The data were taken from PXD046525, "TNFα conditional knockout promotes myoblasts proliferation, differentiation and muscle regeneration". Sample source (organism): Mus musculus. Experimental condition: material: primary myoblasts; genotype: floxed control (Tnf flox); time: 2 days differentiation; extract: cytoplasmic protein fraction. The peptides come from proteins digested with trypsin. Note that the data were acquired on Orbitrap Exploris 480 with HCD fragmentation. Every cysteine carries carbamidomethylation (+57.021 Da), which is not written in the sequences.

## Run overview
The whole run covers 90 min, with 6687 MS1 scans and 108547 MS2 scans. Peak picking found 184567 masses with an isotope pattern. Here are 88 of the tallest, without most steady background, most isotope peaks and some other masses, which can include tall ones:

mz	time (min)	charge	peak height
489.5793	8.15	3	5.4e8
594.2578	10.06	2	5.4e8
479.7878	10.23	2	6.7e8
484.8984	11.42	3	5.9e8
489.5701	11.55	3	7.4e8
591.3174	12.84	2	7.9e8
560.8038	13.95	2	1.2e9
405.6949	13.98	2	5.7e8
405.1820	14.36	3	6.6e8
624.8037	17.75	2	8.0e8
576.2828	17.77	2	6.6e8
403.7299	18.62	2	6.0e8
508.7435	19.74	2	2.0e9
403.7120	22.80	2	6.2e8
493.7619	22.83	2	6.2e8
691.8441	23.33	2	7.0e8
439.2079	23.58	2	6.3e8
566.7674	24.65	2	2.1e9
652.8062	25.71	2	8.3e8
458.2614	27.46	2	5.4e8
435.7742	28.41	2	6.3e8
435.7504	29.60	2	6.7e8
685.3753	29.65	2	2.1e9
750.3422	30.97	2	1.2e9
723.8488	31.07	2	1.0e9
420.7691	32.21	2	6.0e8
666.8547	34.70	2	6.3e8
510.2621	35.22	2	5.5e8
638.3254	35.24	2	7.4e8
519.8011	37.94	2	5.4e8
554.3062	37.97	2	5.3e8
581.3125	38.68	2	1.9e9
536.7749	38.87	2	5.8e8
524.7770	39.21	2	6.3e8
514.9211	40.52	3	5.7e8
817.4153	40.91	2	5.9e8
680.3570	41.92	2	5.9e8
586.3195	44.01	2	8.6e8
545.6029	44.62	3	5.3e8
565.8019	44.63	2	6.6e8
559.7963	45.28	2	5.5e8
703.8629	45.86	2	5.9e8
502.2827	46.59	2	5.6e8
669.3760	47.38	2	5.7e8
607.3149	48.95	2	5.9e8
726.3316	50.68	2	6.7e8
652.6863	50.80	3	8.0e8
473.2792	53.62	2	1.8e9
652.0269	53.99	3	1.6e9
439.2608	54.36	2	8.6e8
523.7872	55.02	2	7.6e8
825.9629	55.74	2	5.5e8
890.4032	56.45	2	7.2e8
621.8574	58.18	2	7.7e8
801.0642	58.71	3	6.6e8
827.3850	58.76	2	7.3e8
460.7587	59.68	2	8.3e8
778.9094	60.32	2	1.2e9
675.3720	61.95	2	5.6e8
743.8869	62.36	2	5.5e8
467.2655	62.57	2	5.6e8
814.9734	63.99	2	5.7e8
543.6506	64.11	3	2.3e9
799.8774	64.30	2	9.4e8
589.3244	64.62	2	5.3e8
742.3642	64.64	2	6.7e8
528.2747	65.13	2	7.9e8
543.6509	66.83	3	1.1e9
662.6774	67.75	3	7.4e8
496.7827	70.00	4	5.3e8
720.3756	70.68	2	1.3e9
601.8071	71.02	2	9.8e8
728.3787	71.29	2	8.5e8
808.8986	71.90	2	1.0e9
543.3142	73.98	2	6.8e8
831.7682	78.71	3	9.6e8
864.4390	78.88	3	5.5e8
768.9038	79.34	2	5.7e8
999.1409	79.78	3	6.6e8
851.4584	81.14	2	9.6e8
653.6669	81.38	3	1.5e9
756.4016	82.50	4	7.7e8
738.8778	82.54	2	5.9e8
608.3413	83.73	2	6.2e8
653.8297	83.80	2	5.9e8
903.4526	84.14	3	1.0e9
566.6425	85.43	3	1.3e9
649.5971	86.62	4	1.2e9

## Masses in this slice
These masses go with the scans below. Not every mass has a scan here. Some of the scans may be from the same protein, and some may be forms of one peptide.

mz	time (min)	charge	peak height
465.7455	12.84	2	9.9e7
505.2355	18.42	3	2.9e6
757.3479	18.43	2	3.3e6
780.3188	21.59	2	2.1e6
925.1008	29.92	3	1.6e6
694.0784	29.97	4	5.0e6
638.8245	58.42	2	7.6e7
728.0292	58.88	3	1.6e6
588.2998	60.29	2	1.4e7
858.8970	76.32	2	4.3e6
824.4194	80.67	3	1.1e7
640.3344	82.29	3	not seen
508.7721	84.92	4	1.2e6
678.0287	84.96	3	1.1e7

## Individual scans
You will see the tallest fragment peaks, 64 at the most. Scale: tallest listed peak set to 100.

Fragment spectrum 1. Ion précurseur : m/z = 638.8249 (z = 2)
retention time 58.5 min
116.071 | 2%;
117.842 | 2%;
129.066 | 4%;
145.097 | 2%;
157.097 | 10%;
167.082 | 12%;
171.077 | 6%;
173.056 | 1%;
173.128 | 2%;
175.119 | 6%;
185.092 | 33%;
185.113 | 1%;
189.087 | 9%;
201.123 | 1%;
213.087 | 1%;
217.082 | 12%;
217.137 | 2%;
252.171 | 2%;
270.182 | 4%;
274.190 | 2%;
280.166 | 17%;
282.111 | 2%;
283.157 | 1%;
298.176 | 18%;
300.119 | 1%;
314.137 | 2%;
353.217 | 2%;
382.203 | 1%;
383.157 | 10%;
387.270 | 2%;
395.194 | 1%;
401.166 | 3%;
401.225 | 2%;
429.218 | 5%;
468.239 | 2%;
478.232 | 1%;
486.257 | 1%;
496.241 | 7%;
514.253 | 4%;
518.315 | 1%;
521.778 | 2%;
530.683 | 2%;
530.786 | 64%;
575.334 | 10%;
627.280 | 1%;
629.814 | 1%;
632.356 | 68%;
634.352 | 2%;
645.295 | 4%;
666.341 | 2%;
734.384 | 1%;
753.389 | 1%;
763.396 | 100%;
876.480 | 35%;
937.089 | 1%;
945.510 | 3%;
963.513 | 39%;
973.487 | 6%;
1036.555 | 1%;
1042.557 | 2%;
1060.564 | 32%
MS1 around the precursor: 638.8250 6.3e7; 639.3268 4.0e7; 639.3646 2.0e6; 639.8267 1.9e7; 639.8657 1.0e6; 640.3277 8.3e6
Identified fragments: 157.097: internal-PS-CO, 167.082: internal-PS-H2O, 173.128: internal-SI-CO, 175.119: y1, 185.092: internal-PS, 189.087: a2, 201.123: internal-SI, 213.087: internal-DP, 217.082: b2, 274.190: y2, 280.166: internal-PSI-H2O, 282.111: internal-DPS-H2O, 298.176: internal-PSI, 300.119: internal-DPS, 314.137: b3, 382.203: y7^2, 383.157: b4-H2O, 387.270: y3, 401.166: b4, 401.225: internal-GMIV, 429.218: internal-PSIM, 486.257: a5, 496.241: b5-H2O, 514.253: b5, 518.315: y4, 521.778: y10-H2O^2, 530.786: y10^2, 575.334: y5, 627.280: b6-H2O, 629.814: precursor-H2O^2, 632.356: y6, 645.295: b6, 763.396: y7, 876.480: y8, 945.510: y9-H2O, 963.513: y9, 1042.557: y10-H2O, 1060.564: y10
Best match: TDPSIMGGMIVR
Posterior probability: 99%

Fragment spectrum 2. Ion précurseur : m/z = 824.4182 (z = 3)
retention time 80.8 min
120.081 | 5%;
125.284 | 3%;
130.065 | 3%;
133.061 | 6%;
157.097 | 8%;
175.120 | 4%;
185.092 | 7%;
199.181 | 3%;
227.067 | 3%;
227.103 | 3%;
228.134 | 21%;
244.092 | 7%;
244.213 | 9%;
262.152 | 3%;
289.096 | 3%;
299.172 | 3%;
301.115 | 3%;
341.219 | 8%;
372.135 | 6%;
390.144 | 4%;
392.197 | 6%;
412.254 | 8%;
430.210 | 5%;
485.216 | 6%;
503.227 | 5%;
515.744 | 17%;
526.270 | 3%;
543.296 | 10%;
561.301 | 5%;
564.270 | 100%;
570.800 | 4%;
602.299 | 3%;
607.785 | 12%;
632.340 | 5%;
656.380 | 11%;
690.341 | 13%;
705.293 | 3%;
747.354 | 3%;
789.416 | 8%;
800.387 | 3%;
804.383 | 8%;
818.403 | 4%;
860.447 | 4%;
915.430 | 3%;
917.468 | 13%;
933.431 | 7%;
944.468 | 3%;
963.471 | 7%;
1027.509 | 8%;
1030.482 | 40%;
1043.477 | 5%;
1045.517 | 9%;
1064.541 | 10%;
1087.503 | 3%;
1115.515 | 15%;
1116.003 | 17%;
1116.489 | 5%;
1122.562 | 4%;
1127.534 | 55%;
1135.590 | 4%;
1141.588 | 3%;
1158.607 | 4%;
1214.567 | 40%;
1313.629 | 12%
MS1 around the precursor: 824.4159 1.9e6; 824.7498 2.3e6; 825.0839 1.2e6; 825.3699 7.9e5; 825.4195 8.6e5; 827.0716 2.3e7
Identified fragments: 157.097: internal-SP-CO, 175.120: y1, 185.092: internal-SP, 227.103: internal-PE, 228.134: b2, 244.092: internal-DQ, 262.152: y2, 289.096: internal-CQ, 299.172: internal-NIA, 301.115: internal-GDQ, 341.219: b3, 372.135: internal-CQT-H2O, 390.144: internal-CQT, 412.254: b4, 430.210: internal-NIAM, 503.227: internal-ICQT, 515.744: y9^2, 526.270: b5-NH3, 543.296: b5, 564.270: y10^2, 607.785: y11^2, 632.340: y5, 656.380: b6, 747.354: y6, 804.383: y7, 818.403: precursor-H2O^3, 915.430: y8-H2O, 933.431: y8, 944.468: b8, 1027.509: b9-H2O, 1030.482: y9, 1045.517: b9, 1122.562: y20^2, 1127.534: y10, 1141.588: b10-NH3, 1158.607: b10, 1214.567: y11, 1313.629: y12
Best match: INIAMICQTLVSPPEGDQEISR
Posterior probability: 99%

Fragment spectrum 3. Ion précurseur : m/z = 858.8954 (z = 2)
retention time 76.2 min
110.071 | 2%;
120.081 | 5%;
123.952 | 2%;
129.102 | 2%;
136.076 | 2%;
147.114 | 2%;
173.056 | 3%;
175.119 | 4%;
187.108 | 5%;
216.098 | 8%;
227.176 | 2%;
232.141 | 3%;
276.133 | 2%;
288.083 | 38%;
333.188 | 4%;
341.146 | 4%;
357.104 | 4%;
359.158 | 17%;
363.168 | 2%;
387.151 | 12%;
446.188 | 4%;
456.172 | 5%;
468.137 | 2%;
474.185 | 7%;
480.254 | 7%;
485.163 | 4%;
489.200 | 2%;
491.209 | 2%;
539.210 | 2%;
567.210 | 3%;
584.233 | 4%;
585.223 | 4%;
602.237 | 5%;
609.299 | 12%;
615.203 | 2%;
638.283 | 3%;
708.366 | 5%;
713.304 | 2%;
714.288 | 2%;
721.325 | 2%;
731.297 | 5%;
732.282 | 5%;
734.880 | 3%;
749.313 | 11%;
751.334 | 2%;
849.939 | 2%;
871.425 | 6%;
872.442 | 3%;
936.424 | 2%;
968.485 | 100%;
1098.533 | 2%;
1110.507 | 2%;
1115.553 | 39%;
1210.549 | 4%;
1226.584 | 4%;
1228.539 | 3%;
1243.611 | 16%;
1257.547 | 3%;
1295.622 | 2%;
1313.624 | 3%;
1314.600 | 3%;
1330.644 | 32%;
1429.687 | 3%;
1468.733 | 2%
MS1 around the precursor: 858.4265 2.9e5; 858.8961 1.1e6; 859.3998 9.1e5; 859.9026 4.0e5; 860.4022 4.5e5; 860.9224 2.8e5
Identified fragments: 120.081: Imm-F, 136.076: Imm-Y, 173.056: b2, 175.119: y1, 187.108: internal-VS, 216.098: internal-SQ, 232.141: y2, 276.133: internal-QF, 288.083: b3, 333.188: y3, 359.158: a4, 363.168: internal-SQF, 387.151: b4, 446.188: a5, 456.172: b5-H2O, 474.185: b5, 480.254: y4, 584.233: b6-H2O, 602.237: b6, 609.299: y5, 708.366: y6, 731.297: b7-H2O, 732.282: b7-NH3, 749.313: b7, 871.425: y7, 968.485: y8, 1098.533: y9-NH3, 1115.553: y9, 1226.584: y10-NH3, 1243.611: y10, 1313.624: y11-NH3, 1330.644: y11
Best match: N(deam)GDVSQFPYVEFTGR
Posterior probability: 98%

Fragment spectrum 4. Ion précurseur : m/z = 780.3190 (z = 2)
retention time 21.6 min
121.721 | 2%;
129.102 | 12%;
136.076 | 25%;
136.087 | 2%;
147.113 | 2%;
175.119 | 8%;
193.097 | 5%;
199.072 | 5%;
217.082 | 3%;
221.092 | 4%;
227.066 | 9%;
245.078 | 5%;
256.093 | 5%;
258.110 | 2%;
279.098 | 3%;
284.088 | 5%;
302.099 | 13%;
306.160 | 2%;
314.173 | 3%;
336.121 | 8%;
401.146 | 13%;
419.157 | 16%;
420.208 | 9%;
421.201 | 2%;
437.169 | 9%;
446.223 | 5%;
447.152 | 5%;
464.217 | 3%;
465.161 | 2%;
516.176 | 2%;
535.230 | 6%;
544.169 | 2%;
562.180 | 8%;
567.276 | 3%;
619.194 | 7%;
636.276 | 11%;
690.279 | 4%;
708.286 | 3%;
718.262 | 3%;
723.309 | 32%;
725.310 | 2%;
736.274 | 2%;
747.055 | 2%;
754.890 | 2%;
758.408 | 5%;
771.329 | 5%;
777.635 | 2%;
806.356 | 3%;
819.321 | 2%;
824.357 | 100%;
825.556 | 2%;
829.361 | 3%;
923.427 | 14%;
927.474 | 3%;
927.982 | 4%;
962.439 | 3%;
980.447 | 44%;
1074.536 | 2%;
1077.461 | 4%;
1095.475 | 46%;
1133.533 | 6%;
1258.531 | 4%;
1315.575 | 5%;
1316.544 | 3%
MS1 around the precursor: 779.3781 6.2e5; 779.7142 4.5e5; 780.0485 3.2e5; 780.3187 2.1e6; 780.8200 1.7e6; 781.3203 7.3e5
Identified fragments: 136.076: Imm-Y, 175.119: y1, 193.097: internal-GY-CO, 217.082: a2, 221.092: internal-GY, 227.066: b2-H2O, 245.078: b2, 279.098: internal-YD, 284.088: b3-H2O, 302.099: b3, 306.160: y2, 336.121: internal-DGY, 420.208: y3, 437.169: a4, 447.152: b4-H2O, 465.161: b4, 535.230: y4, 562.180: b5-H2O, 619.194: b6-H2O, 636.276: y5, 708.286: a7, 718.262: b7-H2O, 723.309: y6, 736.274: b7, 806.356: y7-H2O, 819.321: b8-H2O, 824.357: y7, 923.427: y8, 962.439: y9-H2O, 980.447: y9, 1077.461: y10-H2O, 1095.475: y10, 1258.531: y11
Best match: EDGYDGVTSTDNMR
Posterior probability: 99%

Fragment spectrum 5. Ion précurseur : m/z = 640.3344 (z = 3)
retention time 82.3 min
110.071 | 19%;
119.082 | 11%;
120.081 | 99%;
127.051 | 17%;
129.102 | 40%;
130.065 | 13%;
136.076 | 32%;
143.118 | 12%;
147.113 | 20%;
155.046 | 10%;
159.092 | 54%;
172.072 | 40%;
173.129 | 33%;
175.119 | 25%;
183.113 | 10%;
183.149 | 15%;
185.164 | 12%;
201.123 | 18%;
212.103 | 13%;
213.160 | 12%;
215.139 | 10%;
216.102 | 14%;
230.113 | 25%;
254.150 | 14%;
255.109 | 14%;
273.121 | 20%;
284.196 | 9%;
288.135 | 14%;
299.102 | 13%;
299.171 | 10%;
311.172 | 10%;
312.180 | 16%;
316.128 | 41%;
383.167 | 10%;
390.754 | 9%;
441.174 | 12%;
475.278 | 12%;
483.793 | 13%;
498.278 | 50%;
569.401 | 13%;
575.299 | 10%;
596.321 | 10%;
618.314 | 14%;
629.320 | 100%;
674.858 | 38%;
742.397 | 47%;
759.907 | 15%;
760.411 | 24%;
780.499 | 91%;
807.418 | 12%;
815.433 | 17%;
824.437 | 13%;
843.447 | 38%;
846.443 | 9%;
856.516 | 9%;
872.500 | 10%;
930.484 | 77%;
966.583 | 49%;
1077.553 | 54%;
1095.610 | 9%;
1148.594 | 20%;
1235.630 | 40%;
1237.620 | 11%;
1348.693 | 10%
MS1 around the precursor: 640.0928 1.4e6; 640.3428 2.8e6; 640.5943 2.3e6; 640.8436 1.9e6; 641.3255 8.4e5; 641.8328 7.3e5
Identified fragments: 110.071: Imm-H, 120.081: Imm-F, 155.046: b2-NH3, 172.072: b2, 173.129: internal-IS-CO, 175.119: y1, 183.113: internal-IS-H2O, 201.123: internal-IS, 212.103: internal-TQ-H2O, 215.139: internal-TI, 230.113: internal-TQ, 255.109: b3-H2O, 273.121: b3, 284.196: internal-GII, 299.171: internal-QGI, 312.180: y2, 383.167: b4-H2O, 441.174: b5-NH3, 498.278: y4, 618.314: y11^2, 629.320: y5, 674.858: y12^2, 742.397: y6, 759.907: y14^2, 760.411: y14^2 iso1, 815.433: y15-NH3^2, 824.437: b9-H2O, 843.447: y7, 930.484: y8, 1077.553: y9, 1148.594: y10, 1235.630: y11, 1348.693: y12
Best match: GNTQGIISAFSTIMSVHR
Posterior probability: 99%

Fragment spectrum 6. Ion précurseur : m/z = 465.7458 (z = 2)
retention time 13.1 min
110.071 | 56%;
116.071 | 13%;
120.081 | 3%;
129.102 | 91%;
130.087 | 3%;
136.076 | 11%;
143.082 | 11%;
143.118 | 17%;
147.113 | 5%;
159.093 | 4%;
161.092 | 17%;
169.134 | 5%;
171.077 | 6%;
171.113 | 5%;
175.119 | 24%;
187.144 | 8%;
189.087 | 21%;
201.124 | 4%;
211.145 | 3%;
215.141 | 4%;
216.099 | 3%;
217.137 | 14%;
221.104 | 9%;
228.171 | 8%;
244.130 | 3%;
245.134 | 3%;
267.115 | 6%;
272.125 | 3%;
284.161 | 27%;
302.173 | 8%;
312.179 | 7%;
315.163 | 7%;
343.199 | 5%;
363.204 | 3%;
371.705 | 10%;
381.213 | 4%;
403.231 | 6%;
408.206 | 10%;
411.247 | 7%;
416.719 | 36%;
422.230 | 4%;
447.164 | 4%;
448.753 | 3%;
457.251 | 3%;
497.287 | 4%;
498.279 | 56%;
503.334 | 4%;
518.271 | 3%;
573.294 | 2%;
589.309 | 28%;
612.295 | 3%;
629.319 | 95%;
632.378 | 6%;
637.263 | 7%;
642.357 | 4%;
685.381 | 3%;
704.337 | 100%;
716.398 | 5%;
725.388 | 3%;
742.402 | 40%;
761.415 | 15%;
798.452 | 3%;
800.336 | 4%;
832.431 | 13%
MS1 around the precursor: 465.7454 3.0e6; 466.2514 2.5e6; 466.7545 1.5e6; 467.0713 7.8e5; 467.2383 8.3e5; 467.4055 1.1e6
Compared with scan 5, this peptide measures about 988.50 Da lighter. The peaks in common include that scan's y1, y2, y4, y5 and y6.
Identified fragments: 110.071: Imm-H, 161.092: a2, 171.077: b2-H2O, 175.119: y1, 187.144: internal-TI-CO, 189.087: b2, 215.141: internal-TI, 217.137: internal-IM-CO, 245.134: internal-IM, 284.161: b3-H2O, 302.173: b3, 312.179: y2, 315.163: y5^2, 371.705: y6^2, 411.247: y3, 422.230: y7^2, 498.279: y4, 612.295: y5-NH3, 629.319: y5, 742.402: y6
Best match: STIMSVHR
Posterior probability: 99%

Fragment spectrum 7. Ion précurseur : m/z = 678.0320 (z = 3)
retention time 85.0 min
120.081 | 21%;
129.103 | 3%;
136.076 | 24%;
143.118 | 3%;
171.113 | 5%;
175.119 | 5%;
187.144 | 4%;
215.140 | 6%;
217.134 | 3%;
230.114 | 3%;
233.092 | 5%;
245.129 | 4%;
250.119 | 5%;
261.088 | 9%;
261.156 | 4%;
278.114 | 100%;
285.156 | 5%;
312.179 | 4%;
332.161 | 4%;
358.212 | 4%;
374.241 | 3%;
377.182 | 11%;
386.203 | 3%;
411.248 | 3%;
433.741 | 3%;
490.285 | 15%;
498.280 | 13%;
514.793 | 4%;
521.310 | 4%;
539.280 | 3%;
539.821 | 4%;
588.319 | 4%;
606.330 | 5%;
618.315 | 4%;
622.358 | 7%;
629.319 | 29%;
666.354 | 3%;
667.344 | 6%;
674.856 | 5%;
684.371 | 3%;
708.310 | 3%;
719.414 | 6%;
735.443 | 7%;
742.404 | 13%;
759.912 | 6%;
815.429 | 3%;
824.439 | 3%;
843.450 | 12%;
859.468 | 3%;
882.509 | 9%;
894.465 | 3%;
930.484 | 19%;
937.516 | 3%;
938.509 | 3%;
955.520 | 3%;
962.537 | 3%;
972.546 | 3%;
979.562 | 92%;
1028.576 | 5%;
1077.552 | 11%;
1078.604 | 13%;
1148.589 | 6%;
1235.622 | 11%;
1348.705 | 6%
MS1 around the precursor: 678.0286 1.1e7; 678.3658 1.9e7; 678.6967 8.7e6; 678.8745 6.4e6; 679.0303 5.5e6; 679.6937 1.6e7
Compared with scan 5, this peptide measures about 113.09 Da heavier. Recurring here: scan 5's y8, y9, y10, y11, y11^2, y12, y12^2 and y14^2. Shifted by that mass: that scan's b2 to 285.156 (b3 here), b3 to 386.203 (b4 here).
Identified fragments: 120.081: Imm-F, 143.118: a2, 171.113: b2, 175.119: y1, 285.156: b3, 312.179: y2, 332.161: internal-IMS, 358.212: a4, 386.203: b4, 411.248: y3, 498.280: y4, 539.280: y9^2, 618.315: y11^2, 629.319: y5, 666.354: b7-H2O, 667.344: b7-NH3, 674.856: y12^2, 684.371: b7, 742.404: y6, 759.912: y14^2, 815.429: y15-NH3^2, 843.450: y7, 930.484: y8, 937.516: b10-H2O, 955.520: b10, 1077.552: y9, 1148.589: y10, 1235.622: y11, 1348.705: y12
Best match: LGNTQGIISAFSTIMSVHR
Posterior probability: 90%

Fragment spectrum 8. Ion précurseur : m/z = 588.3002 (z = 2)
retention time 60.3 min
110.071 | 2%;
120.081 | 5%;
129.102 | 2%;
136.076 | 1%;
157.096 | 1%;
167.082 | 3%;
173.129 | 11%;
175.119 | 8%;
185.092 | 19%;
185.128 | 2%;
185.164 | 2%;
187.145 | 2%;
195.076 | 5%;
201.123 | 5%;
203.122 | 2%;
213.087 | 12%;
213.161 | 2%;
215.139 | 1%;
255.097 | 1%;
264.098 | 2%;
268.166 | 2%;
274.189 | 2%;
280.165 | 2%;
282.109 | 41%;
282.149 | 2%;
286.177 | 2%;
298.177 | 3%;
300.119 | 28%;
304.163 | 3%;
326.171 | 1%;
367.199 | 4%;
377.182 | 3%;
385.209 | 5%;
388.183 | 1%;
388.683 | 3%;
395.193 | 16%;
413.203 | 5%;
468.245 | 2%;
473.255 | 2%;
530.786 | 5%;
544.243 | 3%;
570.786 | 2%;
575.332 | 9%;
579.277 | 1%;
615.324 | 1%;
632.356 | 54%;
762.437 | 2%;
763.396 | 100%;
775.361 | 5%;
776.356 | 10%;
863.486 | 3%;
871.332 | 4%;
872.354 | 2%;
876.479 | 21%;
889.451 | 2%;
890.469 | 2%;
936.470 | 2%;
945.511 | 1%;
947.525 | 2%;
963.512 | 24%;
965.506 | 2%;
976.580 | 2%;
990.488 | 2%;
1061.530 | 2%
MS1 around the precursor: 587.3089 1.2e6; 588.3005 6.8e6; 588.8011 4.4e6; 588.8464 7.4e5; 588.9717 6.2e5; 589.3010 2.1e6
Against scan 1, the neutral mass is about 101.05 Da lighter. Recurring here: that scan's y1, y2, y5, y6, y7, y8, y9 and y10^2. Moved by the same mass: scan 1's b3 to 213.087 (b2 here), b4 to 300.119 (b3 here), b5 to 413.203 (b4 here), b6 to 544.243 (b5 here).
Identified fragments: 173.129: internal-SI-CO, 175.119: y1, 185.092: a2, 185.164: internal-IV-CO, 195.076: b2-H2O, 201.123: internal-SI, 213.087: b2, 213.161: internal-IV, 274.189: y2, 280.165: internal-PSI-H2O, 282.109: b3-H2O, 298.177: internal-PSI, 300.119: b3, 385.209: a4, 395.193: b4-H2O, 413.203: b4, 473.255: y9-H2O^2, 530.786: y10^2, 544.243: b5, 575.332: y5, 615.324: y6-NH3, 632.356: y6, 763.396: y7, 876.479: y8, 963.512: y9
Best match: DPSIMGGMIVR
Posterior probability: 99%

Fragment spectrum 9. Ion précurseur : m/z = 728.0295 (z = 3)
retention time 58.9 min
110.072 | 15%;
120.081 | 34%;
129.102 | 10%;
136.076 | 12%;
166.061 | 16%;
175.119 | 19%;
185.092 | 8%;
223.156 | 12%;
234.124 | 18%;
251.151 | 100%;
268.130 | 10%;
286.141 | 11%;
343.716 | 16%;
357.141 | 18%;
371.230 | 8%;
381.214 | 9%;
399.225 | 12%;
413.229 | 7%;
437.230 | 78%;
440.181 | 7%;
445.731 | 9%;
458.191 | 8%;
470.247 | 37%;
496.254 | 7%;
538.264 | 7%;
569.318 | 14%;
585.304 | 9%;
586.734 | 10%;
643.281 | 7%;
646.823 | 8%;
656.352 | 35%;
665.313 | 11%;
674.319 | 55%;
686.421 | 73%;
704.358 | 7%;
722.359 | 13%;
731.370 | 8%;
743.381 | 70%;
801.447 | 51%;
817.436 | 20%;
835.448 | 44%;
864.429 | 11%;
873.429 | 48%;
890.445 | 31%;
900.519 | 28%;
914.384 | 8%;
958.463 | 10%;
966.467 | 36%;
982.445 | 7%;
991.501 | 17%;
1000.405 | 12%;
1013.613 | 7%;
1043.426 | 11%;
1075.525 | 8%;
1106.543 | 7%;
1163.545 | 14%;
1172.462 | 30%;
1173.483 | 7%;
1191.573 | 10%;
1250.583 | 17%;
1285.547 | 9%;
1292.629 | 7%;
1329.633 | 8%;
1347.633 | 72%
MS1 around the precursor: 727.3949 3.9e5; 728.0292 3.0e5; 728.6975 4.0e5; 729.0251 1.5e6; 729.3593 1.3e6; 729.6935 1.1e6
Identified fragments: 110.072: Imm-H, 120.081: Imm-F, 175.119: y1, 185.092: internal-PS, 223.156: a2, 251.151: b2, 268.130: internal-PTS-H2O, 286.141: internal-PTS, 357.141: internal-PSGD, 399.225: internal-PTSL, 413.229: y3, 437.230: b3, 445.731: y8^2, 458.191: internal-PSGDT, 470.247: y4, 496.254: y9^2, 569.318: y5, 646.823: b12^2, 656.352: y6, 665.313: y13-H2O^2, 674.319: y13^2, 704.358: b6-H2O, 722.359: b6, 743.381: y7, 817.436: b7-H2O, 835.448: b7, 864.429: y17-H2O^2, 873.429: y17^2, 890.445: y8, 966.467: y18^2, 991.501: y9, 1163.545: y11, 1191.573: b11, 1250.583: y12, 1292.629: b12, 1329.633: y13-H2O, 1347.633: y13
Best match: LHWPTSLPSGDTFSSVGTHR
Posterior probability: 99%

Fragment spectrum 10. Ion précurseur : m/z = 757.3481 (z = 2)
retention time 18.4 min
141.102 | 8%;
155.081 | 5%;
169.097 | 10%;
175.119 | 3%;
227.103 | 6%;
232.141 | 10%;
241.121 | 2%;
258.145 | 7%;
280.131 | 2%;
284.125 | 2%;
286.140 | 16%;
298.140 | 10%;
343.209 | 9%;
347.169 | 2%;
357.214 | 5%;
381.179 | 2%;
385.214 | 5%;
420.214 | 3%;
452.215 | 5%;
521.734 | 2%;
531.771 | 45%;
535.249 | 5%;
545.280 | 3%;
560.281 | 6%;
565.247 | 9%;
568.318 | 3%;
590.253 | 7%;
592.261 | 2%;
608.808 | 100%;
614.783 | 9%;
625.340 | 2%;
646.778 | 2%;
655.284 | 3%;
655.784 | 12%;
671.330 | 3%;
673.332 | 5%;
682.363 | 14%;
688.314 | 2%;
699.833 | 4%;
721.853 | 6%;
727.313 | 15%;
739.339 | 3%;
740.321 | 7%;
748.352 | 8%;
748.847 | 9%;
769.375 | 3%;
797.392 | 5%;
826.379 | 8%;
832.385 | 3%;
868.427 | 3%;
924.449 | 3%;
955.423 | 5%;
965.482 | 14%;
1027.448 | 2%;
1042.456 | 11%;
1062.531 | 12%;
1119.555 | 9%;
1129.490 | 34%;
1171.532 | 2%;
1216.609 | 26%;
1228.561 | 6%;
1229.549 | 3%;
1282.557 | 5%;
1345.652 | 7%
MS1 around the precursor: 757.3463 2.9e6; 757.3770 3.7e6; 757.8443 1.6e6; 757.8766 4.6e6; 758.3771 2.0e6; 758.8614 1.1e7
Identified fragments: 175.119: y1, 232.141: y2, 258.145: a3, 286.140: b3, 347.169: y3, 357.214: internal-GLVS, 521.734: y9^2, 565.247: y10^2, 590.253: y5, 614.783: y11^2, 671.330: y12^2, 688.314: b7, 699.833: y13^2, 727.313: y6, 769.375: b8-H2O, 826.379: y7, 924.449: b9, 955.423: y8, 1042.456: y9, 1129.490: y10, 1228.561: y11, 1282.557: b12
Best match: N(deam)GLVSSEVHNEDGR
Posterior probability: 99%

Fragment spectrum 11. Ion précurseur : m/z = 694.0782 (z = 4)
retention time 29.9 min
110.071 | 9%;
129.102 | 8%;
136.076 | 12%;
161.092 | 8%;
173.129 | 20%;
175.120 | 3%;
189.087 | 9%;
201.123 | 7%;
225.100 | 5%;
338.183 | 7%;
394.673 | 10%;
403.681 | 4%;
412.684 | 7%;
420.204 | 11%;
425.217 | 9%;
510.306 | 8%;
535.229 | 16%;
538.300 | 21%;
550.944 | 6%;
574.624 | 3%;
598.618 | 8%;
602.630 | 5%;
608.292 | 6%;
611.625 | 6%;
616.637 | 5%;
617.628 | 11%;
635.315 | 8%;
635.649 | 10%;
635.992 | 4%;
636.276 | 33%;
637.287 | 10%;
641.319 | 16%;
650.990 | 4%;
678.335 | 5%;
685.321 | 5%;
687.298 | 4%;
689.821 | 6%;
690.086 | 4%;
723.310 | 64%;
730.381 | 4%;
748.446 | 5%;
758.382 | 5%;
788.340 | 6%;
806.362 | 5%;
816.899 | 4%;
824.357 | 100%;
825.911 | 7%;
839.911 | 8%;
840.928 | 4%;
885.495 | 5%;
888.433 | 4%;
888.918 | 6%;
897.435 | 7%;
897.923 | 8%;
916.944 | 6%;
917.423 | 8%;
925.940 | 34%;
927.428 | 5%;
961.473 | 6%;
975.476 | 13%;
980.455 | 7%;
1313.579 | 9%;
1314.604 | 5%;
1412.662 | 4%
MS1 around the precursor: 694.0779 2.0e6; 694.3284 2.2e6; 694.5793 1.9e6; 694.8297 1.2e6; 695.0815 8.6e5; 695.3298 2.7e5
Against scan 4, this peptide measures about 1213.66 Da heavier. Recurring here: scan 4's y1, y3, y4, y5, y6, y7 and y9.
Identified fragments: 110.071: Imm-H, 136.076: Imm-Y, 161.092: internal-TS-CO, 173.129: a2, 175.120: y1, 189.087: internal-TS, 201.123: b2, 225.100: internal-SH, 338.183: internal-LSH, 403.681: y7-H2O^2, 412.684: y7^2, 420.204: y3, 425.217: b4, 510.306: a5, 535.229: y4, 538.300: b5, 598.618: b16^3, 617.628: b17^3, 636.276: y5, 689.821: precursor-NH3^4, 723.310: y6, 748.446: b7, 758.382: b14^2, 824.357: y7, 839.911: b15^2, 885.495: b8, 888.433: b16-H2O^2, 888.918: b16-NH3^2, 897.435: b16^2, 916.944: b17-H2O^2, 917.423: b17-NH3^2, 925.940: b17^2, 975.476: b18^2, 980.455: y9
Best match: SLSHLPLHSNKEDGYDGVTSTDNMR
Posterior probability: 99%

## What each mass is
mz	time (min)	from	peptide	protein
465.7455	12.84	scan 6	STIMSVHR	Atp5po
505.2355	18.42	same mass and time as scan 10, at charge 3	N(deam)GLVSSEVHNEDGR	Tmem106b
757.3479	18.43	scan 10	N(deam)GLVSSEVHNEDGR	Tmem106b
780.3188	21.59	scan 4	EDGYDGVTSTDNMR	Tmem106b
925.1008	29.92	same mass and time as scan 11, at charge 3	SLSHLPLHSNKEDGYDGVTSTDNMR	Tmem106b
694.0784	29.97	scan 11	SLSHLPLHSNKEDGYDGVTSTDNMR	Tmem106b
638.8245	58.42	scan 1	TDPSIMGGMIVR	Atp5po
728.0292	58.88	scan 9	LHWPTSLPSGDTFSSVGTHR	Cert1
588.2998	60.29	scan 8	DPSIMGGMIVR	Atp5po
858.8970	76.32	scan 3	N(deam)GDVSQFPYVEFTGR	Tmem106b
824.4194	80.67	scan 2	INIAMICQTLVSPPEGDQEISR	Cert1
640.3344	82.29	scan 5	GNTQGIISAFSTIMSVHR	Atp5po
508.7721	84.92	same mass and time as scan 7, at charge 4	LGNTQGIISAFSTIMSVHR	Atp5po
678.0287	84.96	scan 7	LGNTQGIISAFSTIMSVHR	Atp5po

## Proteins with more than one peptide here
- Scans 1, 5, 6, 7 and 8: 5 peptides of ATP synthase peripheral stalk subunit OSCP, mitochondrial (Atp5po, Q9DB20). These scans cover residues 118-136 and 177-188 of its 213 residues.
- Scans 2 and 9: 2 peptides of Ceramide transfer protein (Cert1, Q9EQG9). These scans cover residues 347-366 and 549-570 of its 624 residues.
- Scans 3, 4, 10 and 11: 4 peptides of Transmembrane protein 106B (Tmem106b, Q80X71). These scans cover residues 4-57 of its 275 residues.